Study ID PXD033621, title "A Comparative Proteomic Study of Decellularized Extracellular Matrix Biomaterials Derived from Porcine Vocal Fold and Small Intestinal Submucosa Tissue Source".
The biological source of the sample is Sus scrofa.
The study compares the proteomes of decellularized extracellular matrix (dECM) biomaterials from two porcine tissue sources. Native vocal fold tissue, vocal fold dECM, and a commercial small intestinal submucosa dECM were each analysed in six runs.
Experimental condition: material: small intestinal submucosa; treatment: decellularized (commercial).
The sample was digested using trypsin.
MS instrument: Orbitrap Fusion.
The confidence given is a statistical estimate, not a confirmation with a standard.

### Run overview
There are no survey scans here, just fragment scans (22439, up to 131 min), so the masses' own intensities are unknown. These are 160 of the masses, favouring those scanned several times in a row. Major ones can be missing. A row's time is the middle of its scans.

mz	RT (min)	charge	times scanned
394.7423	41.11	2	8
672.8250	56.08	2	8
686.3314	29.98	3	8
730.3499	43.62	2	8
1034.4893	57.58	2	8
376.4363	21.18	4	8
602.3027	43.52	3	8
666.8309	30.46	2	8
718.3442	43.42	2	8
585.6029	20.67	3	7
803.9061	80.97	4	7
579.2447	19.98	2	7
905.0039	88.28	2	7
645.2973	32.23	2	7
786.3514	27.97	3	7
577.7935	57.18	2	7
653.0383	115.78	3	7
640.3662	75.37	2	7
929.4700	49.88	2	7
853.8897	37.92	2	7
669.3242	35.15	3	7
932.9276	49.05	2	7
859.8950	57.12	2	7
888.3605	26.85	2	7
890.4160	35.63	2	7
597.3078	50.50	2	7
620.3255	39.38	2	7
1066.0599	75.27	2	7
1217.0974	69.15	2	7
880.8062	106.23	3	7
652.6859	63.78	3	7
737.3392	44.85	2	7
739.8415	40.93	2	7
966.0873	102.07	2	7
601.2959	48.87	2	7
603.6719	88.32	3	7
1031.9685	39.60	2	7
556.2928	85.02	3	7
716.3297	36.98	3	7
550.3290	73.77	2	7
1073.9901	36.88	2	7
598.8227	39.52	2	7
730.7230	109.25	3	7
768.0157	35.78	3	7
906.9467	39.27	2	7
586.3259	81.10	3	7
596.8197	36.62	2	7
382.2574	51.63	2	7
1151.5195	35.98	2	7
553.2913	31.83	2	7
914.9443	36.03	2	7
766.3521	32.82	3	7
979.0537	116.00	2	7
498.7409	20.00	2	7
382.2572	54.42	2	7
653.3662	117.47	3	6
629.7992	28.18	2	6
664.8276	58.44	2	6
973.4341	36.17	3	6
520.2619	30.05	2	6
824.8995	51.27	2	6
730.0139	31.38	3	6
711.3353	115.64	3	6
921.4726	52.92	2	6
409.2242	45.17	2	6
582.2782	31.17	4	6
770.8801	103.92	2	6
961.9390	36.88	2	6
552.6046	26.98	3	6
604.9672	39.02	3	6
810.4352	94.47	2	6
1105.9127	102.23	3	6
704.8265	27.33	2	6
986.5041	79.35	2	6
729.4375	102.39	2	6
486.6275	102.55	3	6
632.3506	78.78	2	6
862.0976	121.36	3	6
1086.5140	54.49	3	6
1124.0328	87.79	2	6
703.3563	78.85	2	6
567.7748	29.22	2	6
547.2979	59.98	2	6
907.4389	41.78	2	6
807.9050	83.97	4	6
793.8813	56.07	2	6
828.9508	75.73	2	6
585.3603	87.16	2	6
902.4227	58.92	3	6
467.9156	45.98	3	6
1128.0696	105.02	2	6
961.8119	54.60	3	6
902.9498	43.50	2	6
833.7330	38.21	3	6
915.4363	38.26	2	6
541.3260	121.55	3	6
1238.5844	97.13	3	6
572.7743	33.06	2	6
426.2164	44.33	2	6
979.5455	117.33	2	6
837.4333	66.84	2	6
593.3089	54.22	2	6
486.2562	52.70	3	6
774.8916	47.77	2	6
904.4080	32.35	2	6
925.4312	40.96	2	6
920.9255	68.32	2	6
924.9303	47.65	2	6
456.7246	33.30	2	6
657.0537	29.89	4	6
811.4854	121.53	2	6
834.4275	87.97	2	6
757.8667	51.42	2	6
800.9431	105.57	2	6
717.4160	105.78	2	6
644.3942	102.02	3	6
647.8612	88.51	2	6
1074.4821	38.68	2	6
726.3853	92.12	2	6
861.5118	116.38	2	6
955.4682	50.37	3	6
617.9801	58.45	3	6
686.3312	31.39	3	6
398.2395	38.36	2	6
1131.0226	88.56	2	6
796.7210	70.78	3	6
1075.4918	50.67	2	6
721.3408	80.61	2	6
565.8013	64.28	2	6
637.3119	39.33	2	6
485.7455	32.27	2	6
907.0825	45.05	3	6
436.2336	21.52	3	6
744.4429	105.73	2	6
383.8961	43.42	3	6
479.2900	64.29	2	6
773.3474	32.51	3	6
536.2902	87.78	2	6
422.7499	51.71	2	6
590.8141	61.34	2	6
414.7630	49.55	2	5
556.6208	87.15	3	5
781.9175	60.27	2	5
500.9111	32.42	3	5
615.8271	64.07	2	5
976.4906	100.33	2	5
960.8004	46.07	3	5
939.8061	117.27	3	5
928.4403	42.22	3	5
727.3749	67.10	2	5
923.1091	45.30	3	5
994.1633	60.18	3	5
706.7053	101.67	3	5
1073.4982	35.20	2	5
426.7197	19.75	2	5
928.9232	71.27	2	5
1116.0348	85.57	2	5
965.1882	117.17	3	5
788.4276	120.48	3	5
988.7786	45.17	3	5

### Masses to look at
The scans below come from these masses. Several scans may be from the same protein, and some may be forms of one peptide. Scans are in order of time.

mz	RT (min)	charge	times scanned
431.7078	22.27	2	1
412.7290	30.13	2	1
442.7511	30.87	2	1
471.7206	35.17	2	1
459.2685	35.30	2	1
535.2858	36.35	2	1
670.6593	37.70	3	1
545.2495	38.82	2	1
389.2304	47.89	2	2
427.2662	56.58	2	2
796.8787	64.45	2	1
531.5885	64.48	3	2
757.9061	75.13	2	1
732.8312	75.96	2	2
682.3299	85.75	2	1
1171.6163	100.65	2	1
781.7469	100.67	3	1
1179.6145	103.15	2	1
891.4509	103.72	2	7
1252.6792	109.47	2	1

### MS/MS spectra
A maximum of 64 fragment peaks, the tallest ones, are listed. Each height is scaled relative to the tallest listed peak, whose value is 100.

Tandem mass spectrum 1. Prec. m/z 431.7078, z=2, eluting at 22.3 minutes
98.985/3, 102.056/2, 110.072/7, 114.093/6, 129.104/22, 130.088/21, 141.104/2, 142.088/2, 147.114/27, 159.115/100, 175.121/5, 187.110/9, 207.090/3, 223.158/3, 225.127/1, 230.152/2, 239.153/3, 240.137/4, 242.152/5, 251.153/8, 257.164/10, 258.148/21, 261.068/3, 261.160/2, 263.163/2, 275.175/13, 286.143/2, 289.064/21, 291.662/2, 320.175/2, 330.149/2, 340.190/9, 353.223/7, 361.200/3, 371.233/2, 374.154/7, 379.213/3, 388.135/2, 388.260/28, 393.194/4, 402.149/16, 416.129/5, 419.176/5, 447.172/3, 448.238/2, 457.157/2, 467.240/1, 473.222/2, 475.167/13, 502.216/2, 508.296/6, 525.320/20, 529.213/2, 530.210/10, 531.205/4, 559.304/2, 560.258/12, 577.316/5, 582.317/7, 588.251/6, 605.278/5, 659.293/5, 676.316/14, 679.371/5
Suggested sequence: SVC[Trioxidation]HLQK
Estimated probability: 0.90
Protein: Annexin A2 (ANXA2, P19620)
Explained peaks: 110.072: imm H | 129.104: y1-H2O | 130.088: y1-NH3 | 147.114: y1 | 159.115: a2 | 187.110: b2 | 223.158: HL-CO internal | 242.152: LQ internal | 251.153: HL internal | 257.164: y2-H2O | 258.148: y2-NH3 | 261.068: C[Trioxidation]H-CO internal | 263.163: y4^2+ | 275.175: y2 | 289.064: C[Trioxidation]H internal | 330.149: y5-NH3^2+ | 371.233: y3-NH3 | 379.213: HLQ internal | 388.135: VC[Trioxidation]H internal | 388.260: y3 | 402.149: C[Trioxidation]HL internal | 447.172: a4 | 457.157: b4-H2O | 475.167: b4 | 508.296: y4-NH3 | 525.320: y4 | 530.210: C[Trioxidation]HLQ internal | 560.258: a5 | 588.251: b5 | 659.293: y5-NH3 | 676.316: y5

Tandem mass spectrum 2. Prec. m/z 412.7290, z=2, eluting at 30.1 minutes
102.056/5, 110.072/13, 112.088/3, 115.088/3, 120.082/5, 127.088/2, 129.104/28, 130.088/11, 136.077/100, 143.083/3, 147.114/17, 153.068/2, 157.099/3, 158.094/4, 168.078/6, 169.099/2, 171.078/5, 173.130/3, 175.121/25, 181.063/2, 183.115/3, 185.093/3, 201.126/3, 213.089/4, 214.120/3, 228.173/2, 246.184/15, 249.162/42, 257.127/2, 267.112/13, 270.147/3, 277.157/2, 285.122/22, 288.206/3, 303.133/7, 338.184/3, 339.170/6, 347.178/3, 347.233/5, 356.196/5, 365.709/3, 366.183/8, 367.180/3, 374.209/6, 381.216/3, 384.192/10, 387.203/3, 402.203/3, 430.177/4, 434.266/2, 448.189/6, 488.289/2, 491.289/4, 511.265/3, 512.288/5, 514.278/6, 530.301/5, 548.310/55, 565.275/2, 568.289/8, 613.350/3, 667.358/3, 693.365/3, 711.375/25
Suggested sequence: LYGGSTVK
Estimated probability: 0.99
Protein: Thioredoxin reductase 1, cytoplasmic (A0A8D0MNU5)
Explained peaks: 129.104: y1-H2O | 130.088: y1-NH3 | 136.077: imm Y | 147.114: y1 | 173.130: TV-CO internal | 183.115: TV-H2O internal | 201.126: TV internal | 228.173: y2-H2O | 246.184: y2 | 249.162: a2 | 277.157: b2 | 303.133: GGST internal | 347.233: y3 | 434.266: y4 | 491.289: y5 | 530.301: y6-H2O | 548.310: y6 | 693.365: y7-H2O | 711.375: y7

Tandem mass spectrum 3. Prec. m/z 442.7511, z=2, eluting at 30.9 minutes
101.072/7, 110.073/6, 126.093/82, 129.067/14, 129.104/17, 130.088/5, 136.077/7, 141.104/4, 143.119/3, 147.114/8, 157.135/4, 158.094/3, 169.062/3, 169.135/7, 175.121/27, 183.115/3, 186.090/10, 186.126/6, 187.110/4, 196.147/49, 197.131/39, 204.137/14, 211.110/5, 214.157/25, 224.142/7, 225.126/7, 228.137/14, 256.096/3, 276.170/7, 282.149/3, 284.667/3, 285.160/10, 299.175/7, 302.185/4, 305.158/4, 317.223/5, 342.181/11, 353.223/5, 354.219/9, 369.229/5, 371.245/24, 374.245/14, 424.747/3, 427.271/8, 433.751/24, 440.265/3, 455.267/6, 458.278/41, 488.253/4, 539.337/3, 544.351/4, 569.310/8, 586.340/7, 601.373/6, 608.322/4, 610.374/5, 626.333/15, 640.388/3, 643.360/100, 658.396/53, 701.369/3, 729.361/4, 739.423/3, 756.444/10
Suggested sequence: QIGQSPVR
Estimated probability: 0.99
Protein: Lambda-crystallin homolog (CRYL1, Q8SQ26)
Explained peaks: 101.072: a1 | 158.094: y1-NH3 | 169.135: PV-CO internal | 175.121: y1 | 186.090: GQ internal | 197.131: PV internal | 214.157: a2 | 224.142: b2-H2O | 225.126: b2-NH3 | 282.149: b3-NH3 | 284.667: y5-H2O^2+ | 285.160: y5-NH3^2+ | 299.175: b3 | 354.219: y3-NH3 | 371.245: y3 | 433.751: parent-H2O^2+ | 440.265: y4-H2O | 458.278: y4 | 569.310: y5-NH3 | 586.340: y5 | 626.333: y6-NH3 | 643.360: y6 | 739.423: y7-NH3 | 756.444: y7

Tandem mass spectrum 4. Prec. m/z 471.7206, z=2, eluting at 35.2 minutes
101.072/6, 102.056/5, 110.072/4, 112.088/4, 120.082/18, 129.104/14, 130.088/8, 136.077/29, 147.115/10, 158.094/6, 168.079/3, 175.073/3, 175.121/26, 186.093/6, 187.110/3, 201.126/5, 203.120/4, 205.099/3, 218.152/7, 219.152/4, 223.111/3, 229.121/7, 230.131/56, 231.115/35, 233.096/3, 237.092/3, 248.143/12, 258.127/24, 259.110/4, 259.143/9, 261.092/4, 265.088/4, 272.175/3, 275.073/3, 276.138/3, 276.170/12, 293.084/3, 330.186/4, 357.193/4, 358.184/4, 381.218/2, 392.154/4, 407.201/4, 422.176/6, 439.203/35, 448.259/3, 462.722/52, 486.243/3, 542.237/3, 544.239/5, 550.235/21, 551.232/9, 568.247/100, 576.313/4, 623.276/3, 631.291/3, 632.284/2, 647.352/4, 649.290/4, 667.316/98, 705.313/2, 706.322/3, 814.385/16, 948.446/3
Suggested sequence: QFVEM[Dioxidation]TR
Estimated probability: 0.90
Protein: Coatomer subunit delta (ARCN1, A0A287AL76)
Explained peaks: 101.072: a1 | 102.056: imm E | 112.088: imm R-NH3 | 120.082: imm F | 158.094: y1-NH3 | 175.121: y1 | 201.126: VE-CO internal | 229.121: VE internal | 237.092: M[Dioxidation]T-CO internal | 248.143: a2 | 258.127: b2-H2O | 259.110: b2-NH3 | 259.143: y2-NH3 | 265.088: M[Dioxidation]T internal | 275.073: EM[Dioxidation]-H2O internal | 276.138: b2 | 276.170: y2 | 293.084: EM[Dioxidation] internal | 357.193: b3-H2O | 358.184: b3-NH3 | 392.154: VEM[Dioxidation] internal | 422.176: y3-NH3 | 439.203: y3 | 462.722: parent-H2O^2+ | 486.243: b4-H2O | 550.235: y4-H2O | 568.247: y4 | 667.316: y5 | 814.385: y6

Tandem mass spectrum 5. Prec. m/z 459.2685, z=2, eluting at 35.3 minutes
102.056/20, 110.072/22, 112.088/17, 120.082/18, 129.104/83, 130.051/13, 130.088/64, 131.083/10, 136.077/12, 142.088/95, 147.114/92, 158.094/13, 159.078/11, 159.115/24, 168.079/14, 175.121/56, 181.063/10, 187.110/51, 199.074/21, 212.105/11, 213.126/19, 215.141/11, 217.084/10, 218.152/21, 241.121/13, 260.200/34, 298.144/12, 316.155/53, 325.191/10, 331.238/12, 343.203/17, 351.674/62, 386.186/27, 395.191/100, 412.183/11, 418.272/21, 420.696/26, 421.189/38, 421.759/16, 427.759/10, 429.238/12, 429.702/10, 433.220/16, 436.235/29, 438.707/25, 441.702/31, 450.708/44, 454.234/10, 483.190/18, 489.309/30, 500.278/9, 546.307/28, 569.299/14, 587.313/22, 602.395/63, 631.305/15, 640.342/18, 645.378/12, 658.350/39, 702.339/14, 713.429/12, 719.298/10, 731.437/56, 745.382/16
Suggested sequence: K[Carboxymethyl]ELASALK
Estimated probability: 0.75
Protein: Annexin A2 (ANXA2, P19620), if the peptide is right
Explained peaks: 102.056: imm E | 129.104: y1-H2O | 130.088: y1-NH3 | 147.114: y1 | 159.115: a1 | 260.200: y2 | 298.144: b2-H2O | 316.155: b2 | 331.238: y3 | 343.203: LASA internal | 418.272: y4 | 429.238: b3 | 489.309: y5 | 500.278: b4 | 569.299: b5-H2O | 587.313: b5 | 602.395: y6 | 640.342: b6-H2O | 658.350: b6 | 713.429: y7-H2O | 731.437: y7

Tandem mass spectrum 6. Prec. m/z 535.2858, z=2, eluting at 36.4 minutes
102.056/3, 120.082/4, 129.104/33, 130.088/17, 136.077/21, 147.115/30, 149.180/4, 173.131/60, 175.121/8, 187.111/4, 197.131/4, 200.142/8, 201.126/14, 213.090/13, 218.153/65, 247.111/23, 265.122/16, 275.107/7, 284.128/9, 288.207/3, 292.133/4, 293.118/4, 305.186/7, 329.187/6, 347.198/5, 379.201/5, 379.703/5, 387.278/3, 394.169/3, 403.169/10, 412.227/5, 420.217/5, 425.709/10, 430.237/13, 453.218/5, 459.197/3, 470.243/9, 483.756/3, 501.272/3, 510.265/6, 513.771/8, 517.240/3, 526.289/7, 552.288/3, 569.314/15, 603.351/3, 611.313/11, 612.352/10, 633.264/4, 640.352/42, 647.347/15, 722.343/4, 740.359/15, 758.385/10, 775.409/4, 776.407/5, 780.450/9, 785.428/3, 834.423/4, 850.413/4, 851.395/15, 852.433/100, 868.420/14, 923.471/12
Suggested sequence: [Formyl]-VRGEVAPDAK
Estimated probability: 0.85
Protein: Galectin-1 (LGALS1, Q49I35)
Explained peaks: 102.056: imm E | 129.104: y1-H2O | 130.088: y1-NH3 | 147.115: y1 | 200.142: y2-H2O | 201.126: y2-NH3 | 213.090: PD internal | 218.153: y2 | 284.128: APD internal | 412.227: y4-H2O | 430.237: y4 | 453.218: b4-NH3 | 470.243: b4 | 501.272: y5 | 526.289: parent-H2O^2+ | 552.288: b5-NH3 | 569.314: b5 | 612.352: a6 | 640.352: b6 | 834.423: b8-H2O | 852.433: b8 | 923.471: b9

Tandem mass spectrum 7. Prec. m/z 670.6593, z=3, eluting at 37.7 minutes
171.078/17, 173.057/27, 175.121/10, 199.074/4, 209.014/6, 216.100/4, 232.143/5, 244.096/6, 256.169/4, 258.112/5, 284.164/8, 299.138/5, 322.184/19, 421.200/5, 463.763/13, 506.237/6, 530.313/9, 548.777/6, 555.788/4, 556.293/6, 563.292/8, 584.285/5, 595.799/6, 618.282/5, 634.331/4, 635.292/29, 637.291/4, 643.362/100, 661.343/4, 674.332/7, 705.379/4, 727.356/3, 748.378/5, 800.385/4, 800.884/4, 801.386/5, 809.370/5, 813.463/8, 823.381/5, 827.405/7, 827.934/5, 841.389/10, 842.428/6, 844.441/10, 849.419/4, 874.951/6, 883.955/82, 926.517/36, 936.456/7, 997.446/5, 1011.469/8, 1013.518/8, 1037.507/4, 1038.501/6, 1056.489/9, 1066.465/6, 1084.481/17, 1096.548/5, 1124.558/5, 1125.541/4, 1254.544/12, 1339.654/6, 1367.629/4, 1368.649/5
Suggested sequence: DGAP[Oxidation]GRP[Oxidation]GSP[Oxidation]GSP[Oxidation]GLP[Oxidation]GQIGR
Estimated probability: 0.70
Protein: Collagen alpha-1(XVI) chain (A0A480HPV2), if the peptide is right
Explained peaks: 171.078: P[Oxidation]G internal | 173.057: b2 | 175.121: y1 | 216.100: a3 | 232.143: y2 | 244.096: b3 | 258.112: P[Oxidation]GS internal | 284.164: P[Oxidation]GL internal | 299.138: P[Oxidation]GQ internal | 322.184: y6^2+ | 463.763: y9^2+ | 530.313: y5 | 584.285: P[Oxidation]GRP[Oxidation]GS internal | 643.362: y6 | 809.370: b9-H2O | 813.463: y8 | 874.951: y18-H2O^2+ | 883.955: y18^2+ | 926.517: y9 | 997.446: b11 | 1056.489: a12 | 1066.465: b12-H2O | 1084.481: b12 | 1254.544: b14 | 1367.629: b15

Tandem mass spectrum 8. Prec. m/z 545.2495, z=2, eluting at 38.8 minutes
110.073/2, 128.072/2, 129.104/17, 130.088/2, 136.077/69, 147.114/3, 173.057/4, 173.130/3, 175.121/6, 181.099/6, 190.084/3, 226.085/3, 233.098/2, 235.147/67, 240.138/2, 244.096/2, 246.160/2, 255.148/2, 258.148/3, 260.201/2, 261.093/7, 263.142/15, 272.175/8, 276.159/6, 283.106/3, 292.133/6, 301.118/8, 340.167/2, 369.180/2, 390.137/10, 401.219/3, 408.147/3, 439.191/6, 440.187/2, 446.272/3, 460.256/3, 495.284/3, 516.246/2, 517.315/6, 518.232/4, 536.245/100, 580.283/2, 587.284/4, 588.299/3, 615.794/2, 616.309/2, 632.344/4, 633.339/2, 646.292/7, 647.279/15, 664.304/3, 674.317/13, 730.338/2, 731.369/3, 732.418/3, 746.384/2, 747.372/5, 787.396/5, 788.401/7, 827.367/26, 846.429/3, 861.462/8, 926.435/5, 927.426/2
Suggested sequence: YVYQPM[Dioxidation]EK
Estimated probability: 0.90
Protein: Coatomer subunit delta (ARCN1, A0A287AL76)
Explained peaks: 129.104: y1-H2O | 130.088: y1-NH3 | 136.077: imm Y | 147.114: y1 | 233.098: PM[Dioxidation]-CO internal | 235.147: a2 | 258.148: y2-H2O | 261.093: PM[Dioxidation] internal | 263.142: b2 | 276.159: y2 | 292.133: YQ internal | 390.137: PM[Dioxidation]E internal | 439.191: y3 | 518.232: y4-H2O | 536.245: y4 | 646.292: y5-H2O | 647.279: y5-NH3 | 664.304: y5 | 827.367: y6 | 926.435: y7

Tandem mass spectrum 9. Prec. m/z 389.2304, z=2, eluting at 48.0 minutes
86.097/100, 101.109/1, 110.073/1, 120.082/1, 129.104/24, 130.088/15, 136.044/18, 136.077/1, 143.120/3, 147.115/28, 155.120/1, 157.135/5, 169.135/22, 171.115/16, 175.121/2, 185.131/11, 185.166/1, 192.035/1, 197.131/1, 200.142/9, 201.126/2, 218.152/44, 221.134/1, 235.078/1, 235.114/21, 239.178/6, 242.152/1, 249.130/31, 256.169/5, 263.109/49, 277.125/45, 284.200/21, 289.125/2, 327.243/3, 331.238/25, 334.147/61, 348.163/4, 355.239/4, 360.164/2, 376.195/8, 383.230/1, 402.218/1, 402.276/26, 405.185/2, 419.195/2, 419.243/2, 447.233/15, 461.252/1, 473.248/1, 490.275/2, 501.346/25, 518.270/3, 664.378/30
Suggested sequence: LM[Dioxidation]VALAK
Estimated probability: 0.90
Protein: Annexin A2 (ANXA2, P19620)
Explained peaks: 86.097: imm L/I | 101.109: imm K | 129.104: y1-H2O | 130.088: y1-NH3 | 143.120: VA-CO internal | 147.115: y1 | 157.135: AL-CO internal | 171.115: VA internal | 185.131: AL internal | 200.142: y2-H2O | 201.126: y2-NH3 | 218.152: y2 | 235.114: M[Dioxidation]V-CO internal | 249.130: a2 | 256.169: ALA internal | 263.109: M[Dioxidation]V internal | 277.125: b2 | 284.200: VAL internal | 331.238: y3 | 334.147: M[Dioxidation]VA internal | 355.239: VALA internal | 376.195: b3 | 402.276: y4 | 447.233: b4 | 501.346: y5 | 664.378: y6

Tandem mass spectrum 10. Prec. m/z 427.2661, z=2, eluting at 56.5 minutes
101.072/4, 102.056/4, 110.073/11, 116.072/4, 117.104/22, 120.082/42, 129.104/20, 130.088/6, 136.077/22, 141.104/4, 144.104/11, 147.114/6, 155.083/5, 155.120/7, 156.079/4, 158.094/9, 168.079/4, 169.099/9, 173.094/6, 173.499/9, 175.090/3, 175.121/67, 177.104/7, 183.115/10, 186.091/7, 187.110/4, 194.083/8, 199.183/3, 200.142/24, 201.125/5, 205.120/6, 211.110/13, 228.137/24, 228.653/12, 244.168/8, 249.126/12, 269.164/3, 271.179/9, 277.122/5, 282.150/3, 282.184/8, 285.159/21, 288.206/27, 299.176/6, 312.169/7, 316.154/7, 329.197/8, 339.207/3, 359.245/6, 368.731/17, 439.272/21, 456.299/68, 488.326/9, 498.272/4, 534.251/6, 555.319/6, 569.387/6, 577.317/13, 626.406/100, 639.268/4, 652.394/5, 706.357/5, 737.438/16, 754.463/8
Suggested sequence: VQGLPALR
Estimated probability: 0.99
Protein: Scavenger receptor class B member 2 (SCARB2, A0A8D0VGB3)
Explained peaks: 101.072: imm Q | 141.104: PA-CO internal | 158.094: y1-NH3 | 169.099: PA internal | 175.121: y1 | 186.091: QG internal | 200.142: a2 | 211.110: b2-NH3 | 228.137: b2 | 228.653: y4^2+ | 271.179: y2-NH3 | 282.184: LPA internal | 285.159: b3 | 288.206: y2 | 299.176: QGL internal | 339.207: GLPA internal | 359.245: y3 | 439.272: y4-NH3 | 456.299: y4 | 569.387: y5 | 626.406: y6 | 737.438: y7-NH3 | 754.463: y7

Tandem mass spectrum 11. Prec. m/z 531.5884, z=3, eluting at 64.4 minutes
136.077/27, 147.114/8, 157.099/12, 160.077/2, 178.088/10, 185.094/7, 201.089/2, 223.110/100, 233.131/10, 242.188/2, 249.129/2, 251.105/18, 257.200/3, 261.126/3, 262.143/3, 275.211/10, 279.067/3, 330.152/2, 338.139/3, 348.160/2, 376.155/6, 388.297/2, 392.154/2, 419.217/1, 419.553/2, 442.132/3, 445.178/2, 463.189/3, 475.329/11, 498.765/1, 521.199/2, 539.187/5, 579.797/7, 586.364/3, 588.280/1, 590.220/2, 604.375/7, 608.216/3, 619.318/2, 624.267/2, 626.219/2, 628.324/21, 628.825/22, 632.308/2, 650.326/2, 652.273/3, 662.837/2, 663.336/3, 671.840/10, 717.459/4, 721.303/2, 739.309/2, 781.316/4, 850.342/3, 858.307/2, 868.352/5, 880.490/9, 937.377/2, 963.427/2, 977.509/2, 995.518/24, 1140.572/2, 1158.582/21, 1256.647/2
Suggested sequence: SYSPYDM[Dioxidation]LESIKK
Estimated probability: 0.90
Protein: Annexin A2 (ANXA2, P19620)
Explained peaks: 136.077: imm Y | 147.114: y1 | 157.099: SP-CO internal | 185.094: SP internal | 223.110: a2 | 233.131: PY-CO internal | 242.188: IK internal | 251.105: b2 | 257.200: y2-H2O | 261.126: PY internal | 275.211: y2 | 279.067: DM[Dioxidation] internal | 338.139: b3 | 348.160: YSP internal | 376.155: PYD internal | 388.297: y3 | 392.154: DM[Dioxidation]L internal | 419.217: y10^3+ | 419.553: y10^3+ M+1 | 442.132: YDM[Dioxidation] internal | 463.189: SPYD internal | 475.329: y4 | 521.199: DM[Dioxidation]LE internal | 539.187: PYDM[Dioxidation] internal | 579.797: y9^2+ | 586.364: y5-H2O | 604.375: y5 | 619.318: y10-H2O^2+ | 628.324: y10^2+ | 628.825: y10^2+ M+1 | 652.273: PYDM[Dioxidation]L internal | 662.837: y11-H2O^2+ | 663.336: y11-H2O^2+ M+1 | 671.840: y11^2+ | 717.459: y6 | 781.316: PYDM[Dioxidation]LE internal | 858.307: b7-H2O | 880.490: y7 | 977.509: y8-H2O | 995.518: y8 | 1140.572: y9-H2O | 1158.582: y9

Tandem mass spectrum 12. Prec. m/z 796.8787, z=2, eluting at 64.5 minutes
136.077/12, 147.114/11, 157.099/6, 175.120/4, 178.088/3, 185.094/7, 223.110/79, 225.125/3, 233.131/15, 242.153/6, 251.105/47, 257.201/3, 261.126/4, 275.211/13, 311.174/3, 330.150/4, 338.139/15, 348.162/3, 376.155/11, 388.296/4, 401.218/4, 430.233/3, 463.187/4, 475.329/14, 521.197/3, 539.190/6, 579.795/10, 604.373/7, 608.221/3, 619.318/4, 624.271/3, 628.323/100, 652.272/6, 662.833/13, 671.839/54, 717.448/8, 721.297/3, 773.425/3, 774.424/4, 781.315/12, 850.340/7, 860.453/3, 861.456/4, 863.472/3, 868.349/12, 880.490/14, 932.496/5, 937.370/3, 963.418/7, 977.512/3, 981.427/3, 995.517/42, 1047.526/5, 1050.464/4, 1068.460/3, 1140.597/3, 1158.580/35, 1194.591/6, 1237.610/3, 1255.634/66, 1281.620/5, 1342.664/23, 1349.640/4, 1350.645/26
The same neutral mass as scan 11, at another charge and at about the same time. Shared peaks include scan 11's y4, y5, y7, y8, y9, y9^2+, y10^2+ and y11^2+.
Suggested sequence: SYSPYDM[Dioxidation]LESIKK
Estimated probability: 0.90
Protein: Annexin A2 (ANXA2, P19620)
Explained peaks: 136.077: imm Y | 147.114: y1 | 157.099: SP-CO internal | 185.094: SP internal | 223.110: a2 | 233.131: PY-CO internal | 251.105: b2 | 257.201: y2-H2O | 261.126: PY internal | 275.211: y2 | 330.150: YSP-H2O internal | 338.139: b3 | 348.162: YSP internal | 376.155: PYD internal | 388.296: y3 | 463.187: SPYD internal | 475.329: y4 | 521.197: DM[Dioxidation]LE internal | 539.190: PYDM[Dioxidation] internal | 579.795: y9^2+ | 604.373: y5 | 619.318: y10-H2O^2+ | 628.323: y10^2+ | 652.272: PYDM[Dioxidation]L internal | 662.833: y11-H2O^2+ | 671.839: y11^2+ | 781.315: PYDM[Dioxidation]LE internal | 880.490: y7 | 977.512: y8-H2O | 995.517: y8 | 1158.580: y9 | 1255.634: y10 | 1342.664: y11

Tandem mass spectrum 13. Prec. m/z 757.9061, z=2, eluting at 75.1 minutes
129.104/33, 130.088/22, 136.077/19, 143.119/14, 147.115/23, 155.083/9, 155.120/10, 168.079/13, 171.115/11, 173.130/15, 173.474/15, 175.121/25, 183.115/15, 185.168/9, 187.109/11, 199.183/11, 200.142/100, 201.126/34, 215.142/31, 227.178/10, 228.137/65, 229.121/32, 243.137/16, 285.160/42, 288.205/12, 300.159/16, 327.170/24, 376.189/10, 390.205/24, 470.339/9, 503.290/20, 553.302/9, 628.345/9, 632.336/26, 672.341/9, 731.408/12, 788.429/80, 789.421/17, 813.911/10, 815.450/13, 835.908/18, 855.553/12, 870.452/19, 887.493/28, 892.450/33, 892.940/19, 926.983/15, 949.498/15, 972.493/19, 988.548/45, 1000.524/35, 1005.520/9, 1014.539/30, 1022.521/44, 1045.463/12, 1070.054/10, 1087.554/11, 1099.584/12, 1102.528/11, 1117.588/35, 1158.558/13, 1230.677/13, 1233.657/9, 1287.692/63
Suggested sequence: NIGLETVGVEINEK
Estimated probability: 0.99
Protein: Thioredoxin reductase 1, cytoplasmic (A0A8D0MNU5)
Explained peaks: 129.104: y1-H2O | 130.088: y1-NH3 | 143.119: IG-CO internal | 147.115: y1 | 171.115: IG internal | 173.130: TV-CO internal | 183.115: TV-H2O internal | 200.142: a2 | 201.126: TV internal | 215.142: LE-CO internal | 228.137: b2 | 229.121: VE internal | 243.137: LE internal | 285.160: b3 | 300.159: GLE internal | 390.205: y3 | 503.290: y4 | 628.345: b6 | 632.336: y5 | 731.408: y6 | 788.429: y7 | 887.493: y8 | 988.548: y9 | 1099.584: y10-H2O | 1117.588: y10 | 1230.677: y11 | 1287.692: y12

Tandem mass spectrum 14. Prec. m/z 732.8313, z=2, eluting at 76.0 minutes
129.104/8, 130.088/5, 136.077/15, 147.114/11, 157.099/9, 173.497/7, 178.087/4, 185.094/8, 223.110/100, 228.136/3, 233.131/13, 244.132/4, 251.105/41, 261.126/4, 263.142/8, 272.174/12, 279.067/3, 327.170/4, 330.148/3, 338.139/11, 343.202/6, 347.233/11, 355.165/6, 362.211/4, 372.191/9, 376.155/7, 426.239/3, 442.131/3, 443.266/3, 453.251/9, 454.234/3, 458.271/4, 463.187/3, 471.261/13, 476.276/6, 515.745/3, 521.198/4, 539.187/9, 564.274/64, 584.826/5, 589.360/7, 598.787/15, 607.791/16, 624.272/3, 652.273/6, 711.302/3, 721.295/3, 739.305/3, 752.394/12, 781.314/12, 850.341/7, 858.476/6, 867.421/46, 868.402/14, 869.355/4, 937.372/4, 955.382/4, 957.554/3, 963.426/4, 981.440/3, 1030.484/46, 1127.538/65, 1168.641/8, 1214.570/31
Against scan 12, this peptide measures about 128.09 Da lighter. Shared peaks include scan 12's b2, b3 and y1. Moved by the same mass: scan 12's y4 to 347.233 (y3 here), y5 to 476.276 (y4 here), y7 to 752.394 (y6 here), y8 to 867.421 (y7 here), y9 to 1030.484 (y8 here).
Suggested sequence: SYSPYDM[Dioxidation]LESIK
Estimated probability: 0.90
Protein: Annexin A2 (ANXA2, P19620)
Explained peaks: 129.104: y1-H2O | 130.088: y1-NH3 | 136.077: imm Y | 147.114: y1 | 157.099: SP-CO internal | 185.094: SP internal | 223.110: a2 | 233.131: PY-CO internal | 251.105: b2 | 261.126: PY internal | 279.067: DM[Dioxidation] internal | 338.139: b3 | 347.233: y3 | 376.155: PYD internal | 442.131: YDM[Dioxidation] internal | 463.187: SPYD internal | 476.276: y4 | 515.745: y8^2+ | 521.198: DM[Dioxidation]LE internal | 539.187: PYDM[Dioxidation] internal | 564.274: y9^2+ | 589.360: y5 | 598.787: y10-H2O^2+ | 607.791: y10^2+ | 652.273: PYDM[Dioxidation]L internal | 752.394: y6 | 781.314: PYDM[Dioxidation]LE internal | 867.421: y7 | 1030.484: y8 | 1127.538: y9 | 1214.570: y10

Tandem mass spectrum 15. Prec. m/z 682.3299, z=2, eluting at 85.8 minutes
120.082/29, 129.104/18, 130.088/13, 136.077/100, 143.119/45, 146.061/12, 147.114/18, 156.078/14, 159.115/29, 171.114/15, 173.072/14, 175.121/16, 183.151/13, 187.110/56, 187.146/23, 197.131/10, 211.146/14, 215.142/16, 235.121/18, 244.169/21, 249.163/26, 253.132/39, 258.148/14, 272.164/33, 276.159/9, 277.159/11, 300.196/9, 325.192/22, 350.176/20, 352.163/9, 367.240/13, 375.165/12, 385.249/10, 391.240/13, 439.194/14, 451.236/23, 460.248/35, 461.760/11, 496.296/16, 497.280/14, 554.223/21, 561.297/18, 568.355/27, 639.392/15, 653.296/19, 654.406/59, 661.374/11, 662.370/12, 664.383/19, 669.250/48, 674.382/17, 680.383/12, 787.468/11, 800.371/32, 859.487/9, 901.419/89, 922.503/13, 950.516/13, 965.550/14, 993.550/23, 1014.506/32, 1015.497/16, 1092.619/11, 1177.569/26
Suggested sequence: SVYITFSDFER
Estimated probability: 0.99
Protein: Scavenger receptor class B member 2 (SCARB2, A0A8D0VGB3)
Explained peaks: 120.082: imm F | 136.077: imm Y | 159.115: a2 | 175.121: y1 | 187.110: b2 | 350.176: b3 | 451.236: y3 | 653.296: y5 | 800.371: y6 | 901.419: y7 | 1014.506: y8 | 1177.569: y9

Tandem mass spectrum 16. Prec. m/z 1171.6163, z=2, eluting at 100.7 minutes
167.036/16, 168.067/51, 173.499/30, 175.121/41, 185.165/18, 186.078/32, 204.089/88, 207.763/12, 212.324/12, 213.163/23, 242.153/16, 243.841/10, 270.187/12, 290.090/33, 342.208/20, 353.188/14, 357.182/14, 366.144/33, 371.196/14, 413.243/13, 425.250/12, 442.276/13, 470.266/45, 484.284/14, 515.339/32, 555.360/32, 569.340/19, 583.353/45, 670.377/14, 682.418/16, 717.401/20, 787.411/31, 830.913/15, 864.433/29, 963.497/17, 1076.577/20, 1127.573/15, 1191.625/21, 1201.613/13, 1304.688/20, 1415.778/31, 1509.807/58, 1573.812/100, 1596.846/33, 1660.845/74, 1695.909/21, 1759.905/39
Suggested sequence: LVEAGIVSPGDLDLVM[Oxidation]SDGLGLR
Estimated probability: 0.99
Protein: a variant or close relative of Lambda-crystallin homolog (CRYL1, Q8SQ26)
Explained peaks: 175.121: y1 | 185.165: a2 | 213.163: b2 | 242.153: AGI internal | 270.187: GIV internal | 342.208: b3 | 357.182: VEAG internal | 371.196: EAGI internal | 413.243: b4 | 470.266: b5 | 515.339: y5 | 555.360: a6 | 583.353: b6 | 682.418: b7 | 717.401: y7 | 787.411: y15^2+ | 830.913: y16^2+ | 864.433: y8 | 963.497: y9 | 1076.577: y10 | 1191.625: y11 | 1304.688: y12 | 1509.807: y15-CH4SO | 1573.812: y15 | 1596.846: y16-CH4SO | 1660.845: y16 | 1695.909: y17-CH4SO | 1759.905: y17

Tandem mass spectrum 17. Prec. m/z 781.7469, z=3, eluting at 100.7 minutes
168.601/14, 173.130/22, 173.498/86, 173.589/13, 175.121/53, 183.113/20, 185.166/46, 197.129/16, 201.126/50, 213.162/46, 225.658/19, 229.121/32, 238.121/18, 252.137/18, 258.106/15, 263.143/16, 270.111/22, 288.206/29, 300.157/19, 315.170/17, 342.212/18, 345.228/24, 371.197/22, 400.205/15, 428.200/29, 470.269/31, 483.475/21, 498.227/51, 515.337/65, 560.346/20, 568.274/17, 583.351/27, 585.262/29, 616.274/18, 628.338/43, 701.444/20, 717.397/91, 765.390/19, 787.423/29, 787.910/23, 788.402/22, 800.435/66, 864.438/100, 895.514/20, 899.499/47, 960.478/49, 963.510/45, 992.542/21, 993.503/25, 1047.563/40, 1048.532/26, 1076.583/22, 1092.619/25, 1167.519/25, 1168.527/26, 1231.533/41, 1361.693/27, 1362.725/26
Suggested sequence: LVEAGIVSPGDLDLVM[Oxidation]SDGLGLR via the M+1 peak
Estimated probability: 0.99
Protein: a variant or close relative of Lambda-crystallin homolog (CRYL1, Q8SQ26)
Explained peaks: 175.121: y1 | 185.166: a2 | 213.162: b2 | 270.111: PGD internal | 288.206: y2 | 300.157: VEA internal | 345.228: y3 | 371.197: EAGI internal | 470.269: b5 | 498.227: PGDLD internal | 515.337: y5 | 583.351: b6 | 717.397: y7 | 800.435: y8-CH4SO | 864.438: y8 | 899.499: y9-CH4SO | 963.510: y9 | 1076.583: y10

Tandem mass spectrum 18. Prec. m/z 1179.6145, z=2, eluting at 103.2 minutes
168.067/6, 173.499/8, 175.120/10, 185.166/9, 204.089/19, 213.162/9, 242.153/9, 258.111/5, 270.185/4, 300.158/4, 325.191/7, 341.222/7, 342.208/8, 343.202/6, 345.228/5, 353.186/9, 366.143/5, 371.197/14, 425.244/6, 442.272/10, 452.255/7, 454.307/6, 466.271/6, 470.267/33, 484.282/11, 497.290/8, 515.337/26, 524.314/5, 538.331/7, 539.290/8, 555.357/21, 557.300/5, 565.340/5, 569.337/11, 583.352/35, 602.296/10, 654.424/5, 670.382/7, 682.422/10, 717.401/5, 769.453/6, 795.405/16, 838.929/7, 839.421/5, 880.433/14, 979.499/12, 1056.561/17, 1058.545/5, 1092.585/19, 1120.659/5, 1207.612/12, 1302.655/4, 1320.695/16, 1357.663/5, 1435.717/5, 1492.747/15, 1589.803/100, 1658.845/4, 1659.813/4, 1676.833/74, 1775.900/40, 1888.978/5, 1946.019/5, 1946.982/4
Compared with scan 16, this peptide measures about 16.00 Da heavier. Recurring here: that scan's b2, b3, b5, b6, b7, y1, y5 and y7. Moved by the same mass: that scan's y8 to 880.433, y9 to 979.499, y10 to 1092.585, y11 to 1207.612, y12 to 1320.695.
Suggested sequence: LVEAGIVSPGDLDLVM[Dioxidation]SDGLGLR
Estimated probability: 0.90
Protein: a variant or close relative of Lambda-crystallin homolog (CRYL1, Q8SQ26)
Explained peaks: 175.120: y1 | 185.166: a2 | 213.162: b2 | 242.153: AGI internal | 258.111: EAG internal | 270.185: GIV internal | 300.158: VEA internal | 341.222: AGIV internal | 342.208: b3 | 345.228: y3 | 371.197: EAGI internal | 442.272: a5 | 452.255: b5-H2O | 470.267: b5 | 515.337: y5 | 555.357: a6 | 565.340: b6-H2O | 583.352: b6 | 654.424: a7 | 682.422: b7 | 717.401: y7 | 769.453: b8 | 795.405: y15^2+ | 838.929: y16^2+ | 880.433: y8 | 979.499: y9 | 1092.585: y10 | 1207.612: y11 | 1320.695: y12 | 1435.717: y13 | 1492.747: y14 | 1589.803: y15 | 1659.813: y16-NH3 | 1676.833: y16 | 1775.900: y17 | 1888.978: y18 | 1946.019: y19

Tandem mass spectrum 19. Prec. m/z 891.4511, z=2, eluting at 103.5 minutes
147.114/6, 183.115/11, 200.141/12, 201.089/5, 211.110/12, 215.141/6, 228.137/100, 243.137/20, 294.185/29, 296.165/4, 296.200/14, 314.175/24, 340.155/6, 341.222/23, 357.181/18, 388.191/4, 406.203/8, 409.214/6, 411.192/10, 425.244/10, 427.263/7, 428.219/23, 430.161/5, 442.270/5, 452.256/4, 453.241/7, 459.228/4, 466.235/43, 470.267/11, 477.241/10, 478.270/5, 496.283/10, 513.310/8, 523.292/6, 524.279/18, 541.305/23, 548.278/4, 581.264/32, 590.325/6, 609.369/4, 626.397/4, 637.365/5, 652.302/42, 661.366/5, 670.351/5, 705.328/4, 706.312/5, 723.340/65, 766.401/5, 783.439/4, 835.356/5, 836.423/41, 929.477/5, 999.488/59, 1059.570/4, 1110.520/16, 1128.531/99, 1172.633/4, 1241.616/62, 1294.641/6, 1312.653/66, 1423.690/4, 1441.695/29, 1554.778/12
Suggested sequence: LNLEAIEYLAADGDFK
Estimated probability: 0.99
Protein: a variant or close relative of Galectin-1 (LGALS1, Q49I35)
Explained peaks: 147.114: y1 | 200.141: a2 | 201.089: EA internal | 211.110: b2-NH3 | 215.141: LE-CO internal | 228.137: b2 | 243.137: LE internal | 294.185: y2 | 296.165: LEA-H2O internal | 314.175: LEA internal | 341.222: b3 | 357.181: NLE internal | 388.191: IEY-H2O internal | 406.203: IEY internal | 409.214: y3 | 427.263: LEAI internal | 428.219: NLEA internal | 442.270: a4 | 452.256: b4-H2O | 453.241: b4-NH3 | 466.235: y4 | 470.267: b4 | 477.241: AIEY internal | 513.310: a5 | 523.292: b5-H2O | 524.279: b5-NH3 | 541.305: b5 | 581.264: y5 | 637.365: b6-NH3 | 652.302: y6 | 705.328: y7-H2O | 706.312: y7-NH3 | 723.340: y7 | 766.401: b7-NH3 | 783.439: b7 | 836.423: y8 | 929.477: b8-NH3 | 999.488: y9 | 1059.570: b9 | 1110.520: y10-H2O | 1128.531: y10 | 1241.616: y11 | 1294.641: y12-H2O | 1312.653: y12 | 1423.690: y13-H2O | 1441.695: y13 | 1554.778: y14

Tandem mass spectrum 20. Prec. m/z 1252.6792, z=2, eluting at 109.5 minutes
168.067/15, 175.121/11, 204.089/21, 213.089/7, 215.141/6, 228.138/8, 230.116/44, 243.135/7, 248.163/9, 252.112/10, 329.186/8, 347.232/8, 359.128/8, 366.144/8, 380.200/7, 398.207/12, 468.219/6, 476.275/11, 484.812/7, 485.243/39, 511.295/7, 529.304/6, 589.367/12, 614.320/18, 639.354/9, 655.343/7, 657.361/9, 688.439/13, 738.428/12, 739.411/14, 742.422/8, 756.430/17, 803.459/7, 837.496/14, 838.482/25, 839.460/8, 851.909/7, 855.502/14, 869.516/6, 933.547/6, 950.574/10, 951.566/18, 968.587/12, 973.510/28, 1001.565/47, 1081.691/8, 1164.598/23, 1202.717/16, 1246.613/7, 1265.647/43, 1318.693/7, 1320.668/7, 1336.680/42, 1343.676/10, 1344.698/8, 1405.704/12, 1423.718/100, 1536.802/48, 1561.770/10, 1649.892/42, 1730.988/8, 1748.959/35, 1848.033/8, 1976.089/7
Suggested sequence: LNTSIQVVLLSATM[Dioxidation]PTDVLEVTK
Estimated probability: 0.90
Protein: RNA helicase (A0A8D1XGK8)
Explained peaks: 215.141: LE-CO internal | 228.138: b2 | 243.135: LE internal | 248.163: y2 | 329.186: b3 | 347.232: y3 | 398.207: b4-H2O | 476.275: y4 | 511.295: b5-H2O | 529.304: b5 | 589.367: y5 | 639.354: b6-H2O | 655.343: PTDVLE internal | 657.361: b6 | 688.439: y6 | 738.428: b7-H2O | 739.411: b7-NH3 | 756.430: b7 | 803.459: y7 | 837.496: b8-H2O | 838.482: b8-NH3 | 855.502: b8 | 950.574: b9-H2O | 951.566: b9-NH3 | 968.587: b9 | 1001.565: y9 | 1081.691: b10 | 1164.598: y10 | 1265.647: y11 | 1336.680: y12 | 1405.704: y13-H2O | 1423.718: y13 | 1536.802: y14 | 1649.892: y15 | 1748.959: y16 | 1848.033: y17 | 1976.089: y18

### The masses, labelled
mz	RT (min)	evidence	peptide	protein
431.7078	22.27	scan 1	SVC[Trioxidation]HLQK	ANXA2
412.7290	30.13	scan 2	LYGGSTVK	Thioredoxin reductase 1, cytoplasmic (A0A8D0MNU5)
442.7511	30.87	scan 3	QIGQSPVR	CRYL1
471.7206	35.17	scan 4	QFVEM[Dioxidation]TR	ARCN1
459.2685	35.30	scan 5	K[Carboxymethyl]ELASALK (uncertain)	ANXA2, if the peptide is right
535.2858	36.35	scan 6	[Formyl]-VRGEVAPDAK	LGALS1
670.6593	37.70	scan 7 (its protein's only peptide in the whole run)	DGAP[Oxidation]GRP[Oxidation]GSP[Oxidation]GSP[Oxidation]GLP[Oxidation]GQIGR (uncertain)	Collagen alpha-1(XVI) chain (A0A480HPV2), if the peptide is right (rests on one peptide)
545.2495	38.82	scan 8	YVYQPM[Dioxidation]EK	ARCN1
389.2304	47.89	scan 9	LM[Dioxidation]VALAK	ANXA2
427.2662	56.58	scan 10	VQGLPALR	SCARB2
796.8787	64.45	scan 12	SYSPYDM[Dioxidation]LESIKK	ANXA2
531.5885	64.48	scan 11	SYSPYDM[Dioxidation]LESIKK	ANXA2
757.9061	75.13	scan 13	NIGLETVGVEINEK	Thioredoxin reductase 1, cytoplasmic (A0A8D0MNU5)
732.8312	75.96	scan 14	SYSPYDM[Dioxidation]LESIK	ANXA2
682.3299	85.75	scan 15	SVYITFSDFER	SCARB2
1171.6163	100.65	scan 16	LVEAGIVSPGDLDLVM[Oxidation]SDGLGLR	a variant or close relative of CRYL1
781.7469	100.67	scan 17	LVEAGIVSPGDLDLVM[Oxidation]SDGLGLR via the M+1 peak	a variant or close relative of CRYL1
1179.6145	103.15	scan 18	LVEAGIVSPGDLDLVM[Dioxidation]SDGLGLR	a variant or close relative of CRYL1
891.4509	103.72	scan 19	LNLEAIEYLAADGDFK	a variant or close relative of LGALS1
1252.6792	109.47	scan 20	LNTSIQVVLLSATM[Dioxidation]PTDVLEVTK	RNA helicase (A0A8D1XGK8)

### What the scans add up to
- Scans 1, 9, 11, 12 and 14: 4 peptides of Annexin A2 (ANXA2, P19620). These scans cover residues 170-176, 221-227 and 234-246 of its 339 residues. Scan 5 may belong here too.
- Scans 2 and 13: 2 peptides of Thioredoxin reductase 1, cytoplasmic (A0A8D0MNU5). These scans cover residues 446-459 and 504-511 of its 645 residues.
- Scans 3, 16, 17 and 18: 2 peptides of Lambda-crystallin homolog (CRYL1, Q8SQ26) or of its close relatives.
- Scans 4 and 8: 2 peptides of Coatomer subunit delta (ARCN1, A0A287AL76). These scans cover residues 129-135 and 165-172 of its 620 residues.
- Scans 6 and 19: 2 peptides of Galectin-1 (LGALS1, Q49I35) or of its close relatives.
- Scans 10 and 15: 2 peptides of Scavenger receptor class B member 2 (SCARB2, A0A8D0VGB3). These scans cover residues 280-298 of its 482 residues.